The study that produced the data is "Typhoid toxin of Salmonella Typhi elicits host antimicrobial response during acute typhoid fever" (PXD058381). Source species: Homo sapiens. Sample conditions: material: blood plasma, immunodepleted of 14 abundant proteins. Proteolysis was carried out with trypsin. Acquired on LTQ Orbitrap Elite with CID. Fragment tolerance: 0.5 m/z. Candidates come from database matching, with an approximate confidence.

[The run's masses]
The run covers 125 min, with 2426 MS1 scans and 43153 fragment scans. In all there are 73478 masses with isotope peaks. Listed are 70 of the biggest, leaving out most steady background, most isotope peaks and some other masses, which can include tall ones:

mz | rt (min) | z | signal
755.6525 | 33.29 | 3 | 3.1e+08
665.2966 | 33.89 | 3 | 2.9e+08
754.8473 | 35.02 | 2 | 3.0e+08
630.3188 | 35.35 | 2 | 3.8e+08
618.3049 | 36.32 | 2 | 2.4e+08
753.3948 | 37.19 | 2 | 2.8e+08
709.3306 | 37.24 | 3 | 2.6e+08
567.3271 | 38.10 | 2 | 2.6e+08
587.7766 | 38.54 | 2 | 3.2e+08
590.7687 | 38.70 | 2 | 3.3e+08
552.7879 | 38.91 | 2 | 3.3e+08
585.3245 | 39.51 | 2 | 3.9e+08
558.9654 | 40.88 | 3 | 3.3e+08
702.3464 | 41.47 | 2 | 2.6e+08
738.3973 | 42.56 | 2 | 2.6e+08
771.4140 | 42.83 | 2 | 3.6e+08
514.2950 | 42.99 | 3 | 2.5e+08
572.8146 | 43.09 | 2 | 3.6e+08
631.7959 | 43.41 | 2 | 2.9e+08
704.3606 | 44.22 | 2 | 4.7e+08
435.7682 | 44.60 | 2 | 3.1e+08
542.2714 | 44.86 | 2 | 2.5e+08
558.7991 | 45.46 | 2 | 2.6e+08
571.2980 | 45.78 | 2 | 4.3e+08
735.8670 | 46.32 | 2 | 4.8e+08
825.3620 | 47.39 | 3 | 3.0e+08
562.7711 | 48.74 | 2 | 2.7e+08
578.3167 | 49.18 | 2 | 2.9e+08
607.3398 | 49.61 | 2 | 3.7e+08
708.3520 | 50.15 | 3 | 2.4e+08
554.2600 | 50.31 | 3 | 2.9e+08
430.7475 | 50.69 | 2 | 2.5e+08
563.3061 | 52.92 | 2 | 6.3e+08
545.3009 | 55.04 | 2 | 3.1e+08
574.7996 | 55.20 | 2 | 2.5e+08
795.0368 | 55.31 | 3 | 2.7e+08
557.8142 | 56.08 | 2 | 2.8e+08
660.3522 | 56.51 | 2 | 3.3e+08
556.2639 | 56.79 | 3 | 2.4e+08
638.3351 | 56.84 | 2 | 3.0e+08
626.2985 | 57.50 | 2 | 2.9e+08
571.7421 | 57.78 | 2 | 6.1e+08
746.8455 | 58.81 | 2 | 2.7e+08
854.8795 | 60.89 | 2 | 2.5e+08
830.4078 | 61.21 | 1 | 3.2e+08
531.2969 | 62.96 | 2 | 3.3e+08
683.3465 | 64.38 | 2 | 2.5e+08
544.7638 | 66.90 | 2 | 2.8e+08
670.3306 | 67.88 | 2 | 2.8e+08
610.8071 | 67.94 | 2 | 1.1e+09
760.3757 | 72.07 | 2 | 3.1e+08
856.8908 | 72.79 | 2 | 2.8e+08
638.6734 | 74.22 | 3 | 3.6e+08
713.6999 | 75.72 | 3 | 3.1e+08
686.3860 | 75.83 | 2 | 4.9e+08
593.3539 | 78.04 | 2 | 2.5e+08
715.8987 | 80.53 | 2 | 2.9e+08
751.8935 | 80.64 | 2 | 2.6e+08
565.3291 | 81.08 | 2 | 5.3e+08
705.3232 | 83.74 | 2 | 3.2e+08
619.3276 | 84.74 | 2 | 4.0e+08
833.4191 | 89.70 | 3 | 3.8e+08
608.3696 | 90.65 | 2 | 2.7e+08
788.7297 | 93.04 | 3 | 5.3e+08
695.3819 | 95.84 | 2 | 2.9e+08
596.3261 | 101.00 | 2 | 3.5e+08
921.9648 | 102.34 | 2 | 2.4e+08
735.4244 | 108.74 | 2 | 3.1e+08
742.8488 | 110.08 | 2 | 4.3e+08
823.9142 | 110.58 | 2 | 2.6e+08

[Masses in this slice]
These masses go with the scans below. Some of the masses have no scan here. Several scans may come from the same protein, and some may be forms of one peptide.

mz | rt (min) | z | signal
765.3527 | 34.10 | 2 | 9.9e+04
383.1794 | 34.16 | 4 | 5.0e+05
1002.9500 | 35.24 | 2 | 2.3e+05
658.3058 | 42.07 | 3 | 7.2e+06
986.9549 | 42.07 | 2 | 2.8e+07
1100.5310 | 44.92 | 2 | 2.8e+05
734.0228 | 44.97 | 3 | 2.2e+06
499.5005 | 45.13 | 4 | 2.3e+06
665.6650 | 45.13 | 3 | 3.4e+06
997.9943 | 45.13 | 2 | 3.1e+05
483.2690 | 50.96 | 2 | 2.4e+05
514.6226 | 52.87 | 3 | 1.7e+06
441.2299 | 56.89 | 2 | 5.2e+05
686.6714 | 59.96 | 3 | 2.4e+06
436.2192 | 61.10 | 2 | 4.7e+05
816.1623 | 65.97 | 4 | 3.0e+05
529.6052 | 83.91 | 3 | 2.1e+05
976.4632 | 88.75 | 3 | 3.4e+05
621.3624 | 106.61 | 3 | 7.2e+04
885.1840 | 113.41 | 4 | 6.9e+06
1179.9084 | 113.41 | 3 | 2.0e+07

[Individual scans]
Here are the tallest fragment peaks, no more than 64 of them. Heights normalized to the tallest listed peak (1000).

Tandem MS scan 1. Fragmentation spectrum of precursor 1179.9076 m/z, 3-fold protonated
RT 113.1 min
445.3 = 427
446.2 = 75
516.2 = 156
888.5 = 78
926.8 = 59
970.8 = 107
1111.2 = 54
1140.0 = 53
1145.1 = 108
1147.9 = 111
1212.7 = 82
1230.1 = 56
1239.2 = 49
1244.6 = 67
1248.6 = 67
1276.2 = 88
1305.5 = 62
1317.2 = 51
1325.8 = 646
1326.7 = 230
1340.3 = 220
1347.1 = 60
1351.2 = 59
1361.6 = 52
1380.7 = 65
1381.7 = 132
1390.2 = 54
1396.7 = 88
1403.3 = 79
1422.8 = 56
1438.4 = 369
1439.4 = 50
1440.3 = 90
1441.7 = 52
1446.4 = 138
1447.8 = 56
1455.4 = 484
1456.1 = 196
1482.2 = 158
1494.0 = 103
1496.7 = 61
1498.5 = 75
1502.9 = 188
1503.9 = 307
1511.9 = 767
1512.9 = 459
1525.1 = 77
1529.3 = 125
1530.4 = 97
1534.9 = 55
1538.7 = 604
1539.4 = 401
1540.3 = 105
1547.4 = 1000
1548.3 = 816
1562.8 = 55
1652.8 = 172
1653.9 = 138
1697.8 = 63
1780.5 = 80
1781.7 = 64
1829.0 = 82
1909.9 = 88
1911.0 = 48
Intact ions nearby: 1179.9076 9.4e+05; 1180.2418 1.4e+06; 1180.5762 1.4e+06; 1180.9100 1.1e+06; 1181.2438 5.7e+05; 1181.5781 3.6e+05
Fragment matches: 445.3 y4, 516.2 y5, 888.5 y8, 1244.6 y11, 1396.7 b12, 1652.8 b14, 1909.9 b16, 1147.9 b19^2, 1276.2 b21^2, 1325.8 b22^2, 1455.4 b24^2, 1511.9 b25^2, 1547.4 b26^2, 1440.3 y24-H2O^2, 1380.7 b23-H2O^2, 1446.4 b24-H2O^2, 1502.9 b25-H2O^2, 1538.7 b26-H2O^2, 446.2 y4 M+1, 1653.9 b14 M+1, 1911.0 b16 M+1
Possible identities: {"TLSLPELEQQQEQQQEQQQEQVQMLAPLES": 0.90}
Source protein: Apolipoprotein A-IV (APOA4, P06727)

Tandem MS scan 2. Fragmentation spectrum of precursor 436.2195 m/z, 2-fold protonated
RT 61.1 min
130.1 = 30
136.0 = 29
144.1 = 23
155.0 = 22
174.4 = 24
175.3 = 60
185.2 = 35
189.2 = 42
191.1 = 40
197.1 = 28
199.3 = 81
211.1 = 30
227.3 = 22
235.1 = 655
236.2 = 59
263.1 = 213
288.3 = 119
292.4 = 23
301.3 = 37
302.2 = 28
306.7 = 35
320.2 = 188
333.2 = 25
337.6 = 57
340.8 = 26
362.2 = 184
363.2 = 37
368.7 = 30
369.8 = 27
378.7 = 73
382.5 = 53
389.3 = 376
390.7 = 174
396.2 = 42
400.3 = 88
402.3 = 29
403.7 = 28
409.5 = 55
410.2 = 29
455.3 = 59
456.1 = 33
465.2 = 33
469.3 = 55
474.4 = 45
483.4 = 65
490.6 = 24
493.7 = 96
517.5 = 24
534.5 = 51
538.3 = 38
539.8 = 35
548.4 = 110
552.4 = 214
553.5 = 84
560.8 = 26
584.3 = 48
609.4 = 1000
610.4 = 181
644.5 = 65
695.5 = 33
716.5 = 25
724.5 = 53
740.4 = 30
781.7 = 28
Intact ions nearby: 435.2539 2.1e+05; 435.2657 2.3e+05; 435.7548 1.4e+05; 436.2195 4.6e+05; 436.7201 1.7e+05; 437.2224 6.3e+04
Fragment matches: 175.3 y1, 288.3 y2, 389.3 y3, 552.4 y4, 609.4 y5, 263.1 b2, 320.2 b3, 483.4 b4, 584.3 b5, 465.2 b4-H2O, 235.1 a2, 136.0 immonium Y, 553.5 y4 M+1, 610.4 y5 M+1
Possible identities: {"N[Deamidated]FGYTLR": 0.99}
Source protein: Heparin cofactor 2 (SERPIND1, P05546)

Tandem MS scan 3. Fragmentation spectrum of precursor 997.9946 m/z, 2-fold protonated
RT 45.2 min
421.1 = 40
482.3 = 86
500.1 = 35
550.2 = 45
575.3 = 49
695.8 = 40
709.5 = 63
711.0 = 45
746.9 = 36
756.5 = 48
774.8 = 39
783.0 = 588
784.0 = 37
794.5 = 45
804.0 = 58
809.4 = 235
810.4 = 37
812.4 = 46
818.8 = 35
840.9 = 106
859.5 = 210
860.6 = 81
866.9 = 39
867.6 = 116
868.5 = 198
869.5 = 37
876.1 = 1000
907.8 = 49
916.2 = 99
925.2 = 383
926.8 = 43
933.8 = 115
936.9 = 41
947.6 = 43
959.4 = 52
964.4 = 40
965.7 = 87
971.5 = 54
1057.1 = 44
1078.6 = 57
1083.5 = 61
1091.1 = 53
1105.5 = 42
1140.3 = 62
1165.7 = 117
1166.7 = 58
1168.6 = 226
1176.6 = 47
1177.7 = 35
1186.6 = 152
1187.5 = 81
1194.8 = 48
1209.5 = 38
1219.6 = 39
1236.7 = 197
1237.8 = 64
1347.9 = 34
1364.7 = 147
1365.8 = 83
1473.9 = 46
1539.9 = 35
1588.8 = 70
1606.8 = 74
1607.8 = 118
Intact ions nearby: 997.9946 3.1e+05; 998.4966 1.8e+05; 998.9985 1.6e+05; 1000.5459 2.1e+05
Fragment matches: 575.3 y5, 809.4 y7, 965.7 y8, 1078.6 y9, 1165.7 y10, 1236.7 y11, 1364.7 y12, 783.0 y14^2, 840.9 y15^2, 876.1 y16^2, 933.8 y17^2, 1186.6 b11, 1606.8 b15, 868.5 b16^2, 925.2 b17^2, 947.6 y8-H2O, 1219.6 y11-NH3, 500.1 b5-H2O, 812.4 b8-H2O, 1168.6 b11-H2O, 1473.9 b14-H2O, 1588.8 b15-H2O, 859.5 b16-H2O^2, 810.4 y7 M+1, 1166.7 y10 M+1, 1187.5 b11 M+1, 1237.8 y11 M+1, 1365.8 y12 M+1
Possible identities: {"EN[Deamidated]ADSLQASLRPHADELK": 0.85, "ENADSLQ[Deamidated]ASLRPHADELK": 0.05}
The doubt is over which residue is modified.
Source protein: Apolipoprotein A-IV (APOA4, P06727)

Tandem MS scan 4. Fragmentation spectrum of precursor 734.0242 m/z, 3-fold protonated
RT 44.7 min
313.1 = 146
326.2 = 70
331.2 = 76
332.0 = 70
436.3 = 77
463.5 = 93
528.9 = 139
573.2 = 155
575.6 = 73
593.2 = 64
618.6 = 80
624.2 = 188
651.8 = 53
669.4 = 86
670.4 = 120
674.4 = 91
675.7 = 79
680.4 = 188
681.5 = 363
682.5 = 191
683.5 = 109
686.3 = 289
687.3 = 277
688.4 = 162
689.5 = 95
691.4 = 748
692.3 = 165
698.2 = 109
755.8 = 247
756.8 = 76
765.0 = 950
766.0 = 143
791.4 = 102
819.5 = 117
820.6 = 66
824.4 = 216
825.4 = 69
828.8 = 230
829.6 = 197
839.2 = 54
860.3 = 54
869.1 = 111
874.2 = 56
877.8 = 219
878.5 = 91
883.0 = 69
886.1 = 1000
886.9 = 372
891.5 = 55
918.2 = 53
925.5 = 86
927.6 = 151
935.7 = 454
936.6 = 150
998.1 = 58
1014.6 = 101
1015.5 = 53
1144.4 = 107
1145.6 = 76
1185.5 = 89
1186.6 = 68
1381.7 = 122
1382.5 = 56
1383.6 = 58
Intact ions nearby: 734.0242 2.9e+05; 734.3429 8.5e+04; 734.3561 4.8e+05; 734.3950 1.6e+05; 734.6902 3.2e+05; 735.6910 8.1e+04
Fragment matches: 436.3 y3, 573.2 y4, 824.4 y6, 925.5 y7, 463.5 y7^2, 528.9 y8^2, 1185.5 y9, 593.2 y9^2, 1381.7 y11, 691.4 y11^2, 765.0 y12^2, 828.8 y13^2, 886.1 y14^2, 935.7 y15^2, 624.2 y15^3, 686.3 y16^3, 331.2 b3, 819.5 b7, 1144.4 b10, 883.0 b15^2, 755.8 y12-H2O^2, 313.1 b3-H2O, 791.4 a7, 820.6 b7 M+1, 825.4 y6 M+1, 1145.6 b10 M+1, 1186.6 y9 M+1, 1382.5 y11 M+1
Possible identities: {"GSWVNKFPVEMTHNHNFR": 0.99}
Source protein: Heparin cofactor 2 (SERPIND1, P05546)

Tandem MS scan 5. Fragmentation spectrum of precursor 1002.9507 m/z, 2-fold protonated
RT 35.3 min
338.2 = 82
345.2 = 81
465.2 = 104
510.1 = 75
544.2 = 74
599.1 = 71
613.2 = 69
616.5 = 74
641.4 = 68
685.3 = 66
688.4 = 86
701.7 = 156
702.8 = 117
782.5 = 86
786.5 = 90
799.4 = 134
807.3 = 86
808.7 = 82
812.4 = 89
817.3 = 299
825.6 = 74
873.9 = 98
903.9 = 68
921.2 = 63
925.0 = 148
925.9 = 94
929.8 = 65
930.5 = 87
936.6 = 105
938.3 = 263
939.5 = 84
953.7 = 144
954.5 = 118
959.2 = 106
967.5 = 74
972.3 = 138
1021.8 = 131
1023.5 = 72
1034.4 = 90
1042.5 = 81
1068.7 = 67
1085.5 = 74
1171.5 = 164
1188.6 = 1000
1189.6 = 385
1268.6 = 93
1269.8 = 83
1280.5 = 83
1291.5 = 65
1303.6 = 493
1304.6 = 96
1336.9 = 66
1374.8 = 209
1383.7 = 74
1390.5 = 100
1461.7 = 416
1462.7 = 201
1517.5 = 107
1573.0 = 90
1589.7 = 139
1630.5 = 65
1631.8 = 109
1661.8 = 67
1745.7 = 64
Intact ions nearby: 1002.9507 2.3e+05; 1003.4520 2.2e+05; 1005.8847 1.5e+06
Fragment matches: 616.5 y5, 1188.6 y9, 1303.6 y10, 1374.8 y11, 1461.7 y12, 1589.7 y13, 345.2 b4, 544.2 b6, 817.3 b9, 1042.5 b11, 1517.5 b14, 1630.5 b15, 1171.5 y9-NH3, 786.5 y13-H2O^2, 613.2 b7-H2O, 685.3 b8-NH3, 799.4 b9-H2O, 1189.6 y9 M+1, 1304.6 y10 M+1, 1462.7 y12 M+1
Possible identities: {"GGETAQSADPQW[Dioxidation]EQLNNK": 0.85}
Source protein: Heparin cofactor 2 (SERPIND1, P05546)

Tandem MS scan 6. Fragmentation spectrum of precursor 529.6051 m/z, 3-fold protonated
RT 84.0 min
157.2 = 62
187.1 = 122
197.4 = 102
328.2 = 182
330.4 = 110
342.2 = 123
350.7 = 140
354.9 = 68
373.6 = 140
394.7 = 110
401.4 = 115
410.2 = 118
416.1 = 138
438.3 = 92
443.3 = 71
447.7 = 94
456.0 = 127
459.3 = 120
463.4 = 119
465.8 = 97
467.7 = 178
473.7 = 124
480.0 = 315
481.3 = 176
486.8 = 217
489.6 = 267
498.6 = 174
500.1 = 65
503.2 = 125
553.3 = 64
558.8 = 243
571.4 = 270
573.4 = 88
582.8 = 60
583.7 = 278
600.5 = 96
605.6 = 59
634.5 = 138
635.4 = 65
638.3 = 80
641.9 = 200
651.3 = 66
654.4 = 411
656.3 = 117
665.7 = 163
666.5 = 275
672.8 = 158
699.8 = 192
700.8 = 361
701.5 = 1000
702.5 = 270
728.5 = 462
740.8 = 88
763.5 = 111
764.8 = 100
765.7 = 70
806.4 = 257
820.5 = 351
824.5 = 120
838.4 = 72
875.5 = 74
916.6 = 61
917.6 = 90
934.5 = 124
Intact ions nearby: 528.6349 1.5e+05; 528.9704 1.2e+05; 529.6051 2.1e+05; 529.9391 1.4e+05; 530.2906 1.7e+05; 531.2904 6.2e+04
Fragment matches: 553.3 y4, 654.4 y5, 824.5 y7, 666.5 y11^2, 197.4 b3^2, 634.5 b5, 763.5 b6, 820.5 b7, 503.2 b4-H2O, 635.4 b5 M+1
Possible identities: {"[Formyl]-LNHQLEGLTFQMK": 0.80}
Source protein: Apolipoprotein A-IV (APOA4, P06727), if the peptide is right

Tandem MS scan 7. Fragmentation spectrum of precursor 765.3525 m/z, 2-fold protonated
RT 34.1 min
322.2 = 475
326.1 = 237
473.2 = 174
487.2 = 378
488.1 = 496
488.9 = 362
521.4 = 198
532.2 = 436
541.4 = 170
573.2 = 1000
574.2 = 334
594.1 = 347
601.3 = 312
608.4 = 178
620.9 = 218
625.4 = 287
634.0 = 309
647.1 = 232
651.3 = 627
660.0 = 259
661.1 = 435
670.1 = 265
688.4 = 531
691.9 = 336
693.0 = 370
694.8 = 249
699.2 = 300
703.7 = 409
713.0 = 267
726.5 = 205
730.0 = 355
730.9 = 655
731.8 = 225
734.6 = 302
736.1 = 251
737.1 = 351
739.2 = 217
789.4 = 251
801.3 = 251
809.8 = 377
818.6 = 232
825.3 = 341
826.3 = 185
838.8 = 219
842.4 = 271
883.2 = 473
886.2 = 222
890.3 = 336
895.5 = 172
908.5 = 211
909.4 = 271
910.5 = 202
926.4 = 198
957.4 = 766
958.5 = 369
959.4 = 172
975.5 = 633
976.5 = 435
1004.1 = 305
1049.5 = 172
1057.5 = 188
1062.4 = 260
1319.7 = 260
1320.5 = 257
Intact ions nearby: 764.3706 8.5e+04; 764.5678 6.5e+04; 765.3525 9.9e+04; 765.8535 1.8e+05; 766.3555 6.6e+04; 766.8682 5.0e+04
Fragment matches: 322.2 y2, 573.2 y4, 688.4 y5, 825.3 y6, 926.4 y7, 1057.5 y8, 594.1 y9^2, 691.9 y11^2, 473.2 b4, 842.4 b7, 957.4 b8, 908.5 y7-H2O, 909.4 y7-NH3, 326.1 b3-H2O, 574.2 y4 M+1, 826.3 y6 M+1, 910.5 y7-NH3 M+1, 958.5 b8 M+1
Possible identities: {"FPVEMTHN[Deamidated]HNFR": 0.85, "FPVEMTHNHN[Deamidated]FR": 0.10}
The doubt is over which residue is modified.
Source protein: Heparin cofactor 2 (SERPIND1, P05546)

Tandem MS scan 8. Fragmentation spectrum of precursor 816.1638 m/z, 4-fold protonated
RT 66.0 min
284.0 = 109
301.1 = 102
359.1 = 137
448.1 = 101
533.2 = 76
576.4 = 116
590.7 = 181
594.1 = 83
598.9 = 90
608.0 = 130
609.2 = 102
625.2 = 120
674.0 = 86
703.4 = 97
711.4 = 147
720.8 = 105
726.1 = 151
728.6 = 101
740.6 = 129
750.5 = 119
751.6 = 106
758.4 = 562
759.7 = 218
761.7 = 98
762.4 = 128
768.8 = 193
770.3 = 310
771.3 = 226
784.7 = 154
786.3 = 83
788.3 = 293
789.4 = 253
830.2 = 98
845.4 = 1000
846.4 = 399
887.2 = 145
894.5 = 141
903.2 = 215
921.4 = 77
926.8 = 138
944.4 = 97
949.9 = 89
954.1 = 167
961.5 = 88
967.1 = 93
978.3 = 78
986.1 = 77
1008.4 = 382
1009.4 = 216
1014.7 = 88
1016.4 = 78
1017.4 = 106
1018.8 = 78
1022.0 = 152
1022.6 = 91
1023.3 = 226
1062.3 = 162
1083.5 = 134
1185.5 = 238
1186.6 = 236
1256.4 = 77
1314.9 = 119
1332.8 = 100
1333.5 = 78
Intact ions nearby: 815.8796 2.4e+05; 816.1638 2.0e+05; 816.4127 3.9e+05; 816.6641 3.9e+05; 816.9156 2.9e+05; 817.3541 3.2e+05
Fragment matches: 608.0 y11^2, 1017.4 y18^2, 359.1 b3, 301.1 b5^2, 944.4 b8, 1008.4 y18-H2O^2, 711.4 b6-H2O
Possible identities: {"DDKELQTNALVC[Carbamidomethyl]VENTTDLASILIKDADR selected as M+1": 0.25}
Source protein: Isoform 12 of Titin (TTN, Q8WZ42-12) (or a close relative), if the peptide is right

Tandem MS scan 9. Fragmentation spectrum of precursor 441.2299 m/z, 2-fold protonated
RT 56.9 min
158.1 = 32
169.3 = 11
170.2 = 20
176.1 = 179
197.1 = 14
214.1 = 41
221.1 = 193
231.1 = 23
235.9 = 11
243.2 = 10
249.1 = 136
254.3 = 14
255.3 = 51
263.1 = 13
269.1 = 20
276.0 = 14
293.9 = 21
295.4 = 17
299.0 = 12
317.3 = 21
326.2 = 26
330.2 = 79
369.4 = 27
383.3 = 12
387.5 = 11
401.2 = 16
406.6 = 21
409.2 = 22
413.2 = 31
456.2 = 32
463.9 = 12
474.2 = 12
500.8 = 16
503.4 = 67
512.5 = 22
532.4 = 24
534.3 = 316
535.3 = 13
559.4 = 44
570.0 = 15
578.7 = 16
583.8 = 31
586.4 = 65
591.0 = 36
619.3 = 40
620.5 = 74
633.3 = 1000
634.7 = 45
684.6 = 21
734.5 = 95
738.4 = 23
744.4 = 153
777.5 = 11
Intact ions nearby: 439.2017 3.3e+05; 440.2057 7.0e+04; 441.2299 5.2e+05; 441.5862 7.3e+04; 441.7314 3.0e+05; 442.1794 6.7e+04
Fragment matches: 534.3 y4, 633.3 y5, 317.3 y5^2, 734.5 y6, 249.1 b2, 619.3 b5, 231.1 b2-H2O, 330.2 b3-H2O, 221.1 a2, 535.3 y4 M+1
Possible identities: {"FTVDRPF": 0.95}
Source protein: Heparin cofactor 2 (SERPIND1, P05546)

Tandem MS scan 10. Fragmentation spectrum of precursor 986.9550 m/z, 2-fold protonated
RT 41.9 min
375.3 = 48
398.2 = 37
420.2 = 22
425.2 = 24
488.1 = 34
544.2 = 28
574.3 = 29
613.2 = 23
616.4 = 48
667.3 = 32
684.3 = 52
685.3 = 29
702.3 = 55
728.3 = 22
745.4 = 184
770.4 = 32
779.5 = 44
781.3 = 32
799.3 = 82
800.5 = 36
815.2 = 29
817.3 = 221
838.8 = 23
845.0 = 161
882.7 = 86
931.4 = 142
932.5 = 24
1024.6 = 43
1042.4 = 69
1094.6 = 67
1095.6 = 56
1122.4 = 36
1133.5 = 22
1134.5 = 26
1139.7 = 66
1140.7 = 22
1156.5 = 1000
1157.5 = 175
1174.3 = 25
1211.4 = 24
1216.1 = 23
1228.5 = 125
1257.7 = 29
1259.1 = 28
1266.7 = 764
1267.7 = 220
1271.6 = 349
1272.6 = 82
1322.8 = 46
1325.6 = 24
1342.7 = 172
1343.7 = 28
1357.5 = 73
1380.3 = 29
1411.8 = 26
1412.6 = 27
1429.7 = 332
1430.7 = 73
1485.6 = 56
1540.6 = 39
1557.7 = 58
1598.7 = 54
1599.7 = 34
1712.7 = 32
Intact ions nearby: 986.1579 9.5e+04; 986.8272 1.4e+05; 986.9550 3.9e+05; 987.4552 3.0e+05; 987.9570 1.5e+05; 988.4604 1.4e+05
Relative to scan 5, this peptide measures about 31.99 Da lighter. The peaks in common include that scan's b6, b9, b11 and y5. Shifted by that mass: that scan's b14 to 1485.6, b15 to 1598.7, y9 to 1156.5, y10 to 1271.6, y11 to 1342.7.
Fragment matches: 375.3 y3, 616.4 y5, 745.4 y6, 931.4 y7, 1156.5 y9, 1271.6 y10, 1342.7 y11, 1429.7 y12, 1557.7 y13, 779.5 y13^2, 544.2 b6, 702.3 b8, 817.3 b9, 1042.4 b11, 1228.5 b12, 1357.5 b13, 1485.6 b14, 1598.7 b15, 728.3 y6-NH3, 1325.6 y11-NH3, 1412.6 y12-NH3, 1540.6 y13-NH3, 398.2 b5-H2O, 613.2 b7-H2O, 684.3 b8-H2O, 799.3 b9-H2O, 1211.4 b12-NH3, 800.5 b9-H2O M+1, 932.5 y7 M+1, 1157.5 y9 M+1, 1272.6 y10 M+1, 1343.7 y11 M+1, 1430.7 y12 M+1, 1599.7 b15 M+1
Possible identities: {"GGETAQSADPQWEQLNNK": 0.99}
Source protein: Heparin cofactor 2 (SERPIND1, P05546)

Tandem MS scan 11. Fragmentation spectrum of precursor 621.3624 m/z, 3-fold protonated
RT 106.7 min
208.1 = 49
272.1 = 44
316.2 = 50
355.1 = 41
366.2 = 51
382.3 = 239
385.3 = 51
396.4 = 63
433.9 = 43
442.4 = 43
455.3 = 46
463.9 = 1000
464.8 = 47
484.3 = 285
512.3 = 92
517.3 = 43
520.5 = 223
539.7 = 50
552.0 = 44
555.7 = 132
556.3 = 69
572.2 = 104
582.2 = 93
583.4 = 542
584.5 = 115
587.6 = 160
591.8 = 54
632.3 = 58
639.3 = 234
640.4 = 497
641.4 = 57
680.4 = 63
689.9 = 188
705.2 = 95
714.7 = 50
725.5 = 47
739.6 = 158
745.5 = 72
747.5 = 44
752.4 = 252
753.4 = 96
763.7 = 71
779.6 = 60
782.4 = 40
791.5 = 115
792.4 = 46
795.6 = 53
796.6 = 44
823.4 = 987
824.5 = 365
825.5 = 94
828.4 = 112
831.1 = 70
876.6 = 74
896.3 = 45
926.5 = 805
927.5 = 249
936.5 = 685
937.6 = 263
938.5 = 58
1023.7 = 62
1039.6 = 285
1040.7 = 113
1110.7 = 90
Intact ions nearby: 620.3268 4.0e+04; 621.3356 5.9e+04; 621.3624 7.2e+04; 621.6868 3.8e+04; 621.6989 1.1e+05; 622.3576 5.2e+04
Fragment matches: none
Possible identities: none found

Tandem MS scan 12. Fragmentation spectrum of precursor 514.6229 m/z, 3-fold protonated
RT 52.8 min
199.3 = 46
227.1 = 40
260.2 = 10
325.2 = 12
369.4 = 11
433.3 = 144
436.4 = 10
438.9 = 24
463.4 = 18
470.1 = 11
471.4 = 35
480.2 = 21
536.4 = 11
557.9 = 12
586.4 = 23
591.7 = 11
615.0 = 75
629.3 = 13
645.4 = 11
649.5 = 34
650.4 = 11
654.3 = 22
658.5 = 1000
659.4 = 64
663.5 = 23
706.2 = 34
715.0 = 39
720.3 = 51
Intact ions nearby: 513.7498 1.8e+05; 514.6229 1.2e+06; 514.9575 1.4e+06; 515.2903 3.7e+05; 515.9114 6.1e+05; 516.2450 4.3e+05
Fragment matches: none
Possible identities: unassigned

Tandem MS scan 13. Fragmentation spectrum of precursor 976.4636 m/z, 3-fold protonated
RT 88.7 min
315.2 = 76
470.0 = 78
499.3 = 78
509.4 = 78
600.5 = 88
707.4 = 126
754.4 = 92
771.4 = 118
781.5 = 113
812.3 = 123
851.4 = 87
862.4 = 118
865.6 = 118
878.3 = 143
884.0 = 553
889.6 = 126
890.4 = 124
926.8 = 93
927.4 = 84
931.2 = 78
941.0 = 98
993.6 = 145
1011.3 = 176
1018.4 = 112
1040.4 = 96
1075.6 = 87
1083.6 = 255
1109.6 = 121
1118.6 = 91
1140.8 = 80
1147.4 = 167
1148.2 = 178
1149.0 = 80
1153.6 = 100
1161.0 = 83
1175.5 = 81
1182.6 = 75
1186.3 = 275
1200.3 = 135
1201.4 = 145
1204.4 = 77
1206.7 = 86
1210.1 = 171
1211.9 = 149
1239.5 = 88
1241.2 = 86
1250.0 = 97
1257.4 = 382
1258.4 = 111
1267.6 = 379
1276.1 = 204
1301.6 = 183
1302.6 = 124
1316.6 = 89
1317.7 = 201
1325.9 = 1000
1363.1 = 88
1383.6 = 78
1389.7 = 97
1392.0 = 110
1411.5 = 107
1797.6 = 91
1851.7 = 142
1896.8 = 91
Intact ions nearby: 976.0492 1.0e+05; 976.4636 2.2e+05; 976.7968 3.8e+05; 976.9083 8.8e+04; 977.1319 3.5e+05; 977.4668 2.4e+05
Fragment matches: 1018.4 y8, 1147.4 y9, 754.4 b7, 1267.6 b11, 1083.6 b18^2, 1211.9 b20^2, 1276.1 b21^2, 1325.9 b22^2, 1389.7 b23^2, 865.6 b8-H2O, 993.6 b9-H2O, 1316.6 b22-H2O^2, 1239.5 a11, 1257.4 y10-H2O or y20^2
Possible identities: {"TLSLPELEQQQEQQQEQQQEQVQM": 0.90}
Source protein: Apolipoprotein A-IV (APOA4, P06727)

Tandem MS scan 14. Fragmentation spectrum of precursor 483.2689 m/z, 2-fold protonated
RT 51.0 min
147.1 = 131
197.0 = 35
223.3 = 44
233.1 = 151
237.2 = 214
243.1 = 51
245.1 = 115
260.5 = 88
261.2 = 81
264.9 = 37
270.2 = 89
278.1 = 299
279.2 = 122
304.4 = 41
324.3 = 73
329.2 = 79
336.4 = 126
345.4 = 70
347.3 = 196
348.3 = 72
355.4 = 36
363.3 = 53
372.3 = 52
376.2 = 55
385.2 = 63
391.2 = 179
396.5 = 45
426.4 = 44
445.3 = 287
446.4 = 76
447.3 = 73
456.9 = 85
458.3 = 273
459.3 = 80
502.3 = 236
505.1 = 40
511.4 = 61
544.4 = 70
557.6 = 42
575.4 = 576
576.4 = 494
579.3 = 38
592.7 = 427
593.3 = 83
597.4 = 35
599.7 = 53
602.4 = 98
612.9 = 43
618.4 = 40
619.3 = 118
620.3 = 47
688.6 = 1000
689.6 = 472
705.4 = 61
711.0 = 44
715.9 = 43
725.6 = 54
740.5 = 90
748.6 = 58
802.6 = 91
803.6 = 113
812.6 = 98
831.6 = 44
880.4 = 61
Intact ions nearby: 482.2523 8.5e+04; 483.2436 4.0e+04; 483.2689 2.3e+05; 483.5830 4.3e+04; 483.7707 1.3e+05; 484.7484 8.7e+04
Fragment matches: 147.1 y1, 260.5 y2, 347.3 y3, 575.4 y5, 688.6 y6, 802.6 y7, 278.1 b2, 391.2 b3, 619.3 b5, 458.3 y4-H2O, 261.2 b2-NH3, 602.4 b5-NH3, 363.3 a3, 620.3 b5 M+1, 689.6 y6 M+1
Possible identities: {"YNLVESLK": 0.99}
Source protein: Heparin cofactor 2 (SERPIND1, P05546)

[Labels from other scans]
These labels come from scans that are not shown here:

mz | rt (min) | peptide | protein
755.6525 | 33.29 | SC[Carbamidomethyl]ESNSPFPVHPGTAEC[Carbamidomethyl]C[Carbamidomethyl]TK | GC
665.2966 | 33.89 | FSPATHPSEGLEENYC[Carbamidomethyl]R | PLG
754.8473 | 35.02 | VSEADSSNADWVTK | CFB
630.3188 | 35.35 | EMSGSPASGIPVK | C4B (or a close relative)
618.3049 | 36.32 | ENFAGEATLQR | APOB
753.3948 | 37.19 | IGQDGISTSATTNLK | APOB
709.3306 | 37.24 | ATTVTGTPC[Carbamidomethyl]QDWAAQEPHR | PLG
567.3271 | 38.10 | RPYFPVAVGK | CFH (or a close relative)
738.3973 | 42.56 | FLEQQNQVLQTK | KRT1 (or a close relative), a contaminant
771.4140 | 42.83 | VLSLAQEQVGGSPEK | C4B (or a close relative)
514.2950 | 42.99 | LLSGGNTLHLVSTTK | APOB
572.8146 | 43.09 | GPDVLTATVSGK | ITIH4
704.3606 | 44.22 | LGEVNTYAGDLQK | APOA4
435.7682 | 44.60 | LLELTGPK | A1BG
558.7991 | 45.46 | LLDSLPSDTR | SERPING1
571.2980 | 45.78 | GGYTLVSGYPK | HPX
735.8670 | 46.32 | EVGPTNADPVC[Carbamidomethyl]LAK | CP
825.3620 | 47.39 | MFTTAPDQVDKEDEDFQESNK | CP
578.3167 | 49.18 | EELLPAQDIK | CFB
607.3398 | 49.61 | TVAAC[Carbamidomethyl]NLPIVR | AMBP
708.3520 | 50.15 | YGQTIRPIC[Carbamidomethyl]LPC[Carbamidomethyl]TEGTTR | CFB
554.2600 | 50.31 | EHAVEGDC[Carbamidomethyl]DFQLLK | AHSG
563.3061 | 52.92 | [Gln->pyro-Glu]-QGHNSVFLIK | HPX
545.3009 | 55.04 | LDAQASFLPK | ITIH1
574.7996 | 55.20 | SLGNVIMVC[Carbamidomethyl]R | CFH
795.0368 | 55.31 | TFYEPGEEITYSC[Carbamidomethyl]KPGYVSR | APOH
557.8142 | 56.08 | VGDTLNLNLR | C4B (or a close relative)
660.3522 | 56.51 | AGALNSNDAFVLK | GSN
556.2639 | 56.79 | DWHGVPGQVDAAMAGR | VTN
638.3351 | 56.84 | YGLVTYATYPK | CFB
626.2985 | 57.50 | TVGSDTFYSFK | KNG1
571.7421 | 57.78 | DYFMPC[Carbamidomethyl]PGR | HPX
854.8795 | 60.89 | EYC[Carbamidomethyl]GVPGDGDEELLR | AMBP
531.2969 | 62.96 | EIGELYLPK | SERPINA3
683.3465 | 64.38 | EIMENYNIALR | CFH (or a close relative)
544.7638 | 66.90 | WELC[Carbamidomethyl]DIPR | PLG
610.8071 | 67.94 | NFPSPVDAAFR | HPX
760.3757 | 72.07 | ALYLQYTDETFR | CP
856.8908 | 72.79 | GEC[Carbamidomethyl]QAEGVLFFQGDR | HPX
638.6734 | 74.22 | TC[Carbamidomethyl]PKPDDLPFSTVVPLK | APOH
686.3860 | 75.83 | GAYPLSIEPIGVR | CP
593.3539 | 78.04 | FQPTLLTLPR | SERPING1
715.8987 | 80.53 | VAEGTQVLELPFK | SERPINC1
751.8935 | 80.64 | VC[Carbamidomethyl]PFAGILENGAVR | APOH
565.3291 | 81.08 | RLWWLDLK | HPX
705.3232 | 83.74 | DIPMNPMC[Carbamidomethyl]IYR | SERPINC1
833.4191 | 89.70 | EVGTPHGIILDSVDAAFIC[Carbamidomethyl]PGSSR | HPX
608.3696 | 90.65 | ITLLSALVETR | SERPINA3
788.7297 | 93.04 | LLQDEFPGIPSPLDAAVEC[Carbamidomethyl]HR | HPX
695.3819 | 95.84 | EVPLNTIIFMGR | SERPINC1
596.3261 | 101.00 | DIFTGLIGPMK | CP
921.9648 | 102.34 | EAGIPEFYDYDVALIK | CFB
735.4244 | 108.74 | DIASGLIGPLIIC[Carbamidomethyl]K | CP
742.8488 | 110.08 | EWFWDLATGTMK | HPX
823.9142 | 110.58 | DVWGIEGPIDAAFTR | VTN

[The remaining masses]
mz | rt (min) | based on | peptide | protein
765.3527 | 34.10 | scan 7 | FPVEMTHN[Deamidated]HNFR (site uncertain) | SERPIND1
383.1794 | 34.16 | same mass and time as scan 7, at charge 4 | FPVEMTHN[Deamidated]HNFR (site uncertain) | SERPIND1
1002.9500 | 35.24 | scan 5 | GGETAQSADPQW[Dioxidation]EQLNNK | SERPIND1
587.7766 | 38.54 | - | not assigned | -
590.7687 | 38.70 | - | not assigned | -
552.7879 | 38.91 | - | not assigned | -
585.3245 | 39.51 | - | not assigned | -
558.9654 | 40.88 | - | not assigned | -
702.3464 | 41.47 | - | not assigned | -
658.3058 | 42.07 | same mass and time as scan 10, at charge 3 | GGETAQSADPQWEQLNNK | SERPIND1
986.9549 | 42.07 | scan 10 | GGETAQSADPQWEQLNNK | SERPIND1
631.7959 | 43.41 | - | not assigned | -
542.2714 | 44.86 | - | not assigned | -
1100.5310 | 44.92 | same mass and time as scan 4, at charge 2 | GSWVNKFPVEMTHNHNFR | SERPIND1
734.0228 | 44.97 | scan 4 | GSWVNKFPVEMTHNHNFR | SERPIND1
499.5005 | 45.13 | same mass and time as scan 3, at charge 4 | EN[Deamidated]ADSLQASLRPHADELK (site uncertain) | APOA4
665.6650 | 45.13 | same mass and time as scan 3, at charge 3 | EN[Deamidated]ADSLQASLRPHADELK (site uncertain) | APOA4
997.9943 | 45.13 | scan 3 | EN[Deamidated]ADSLQASLRPHADELK (site uncertain) | APOA4
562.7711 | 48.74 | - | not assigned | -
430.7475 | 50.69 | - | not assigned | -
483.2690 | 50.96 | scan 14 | YNLVESLK | SERPIND1
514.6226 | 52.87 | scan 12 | not assigned | -
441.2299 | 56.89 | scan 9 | FTVDRPF | SERPIND1
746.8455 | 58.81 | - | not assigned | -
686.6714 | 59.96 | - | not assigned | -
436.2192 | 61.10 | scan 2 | N[Deamidated]FGYTLR | SERPIND1
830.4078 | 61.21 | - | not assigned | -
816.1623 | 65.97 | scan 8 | DDKELQTNALVC[Carbamidomethyl]VENTTDLASILIKDADR selected as M+1 (only a guess) | TTN (or a close relative), if the peptide is right
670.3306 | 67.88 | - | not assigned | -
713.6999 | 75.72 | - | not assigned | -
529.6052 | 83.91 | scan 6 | [Formyl]-LNHQLEGLTFQMK (uncertain) | APOA4, if the peptide is right
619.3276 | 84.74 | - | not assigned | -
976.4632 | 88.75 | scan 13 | TLSLPELEQQQEQQQEQQQEQVQM | APOA4
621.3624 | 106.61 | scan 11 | not assigned | -
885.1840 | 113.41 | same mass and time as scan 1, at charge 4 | TLSLPELEQQQEQQQEQQQEQVQMLAPLES | APOA4
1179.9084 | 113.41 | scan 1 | TLSLPELEQQQEQQQEQQQEQVQMLAPLES | APOA4

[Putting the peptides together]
- Scans 1, 3 and 13: 3 peptides of Apolipoprotein A-IV (APOA4, P06727). These scans cover residues 170-187 and 367-396 of its 396 residues. Scan 6 may belong here too.
- Scans 2, 4, 5, 7, 9, 10 and 14: 6 peptides of Heparin cofactor 2 (SERPIND1, P05546). These scans cover residues 31-48, 213-219, 297-314, 403-410 and 469-475 of its 499 residues.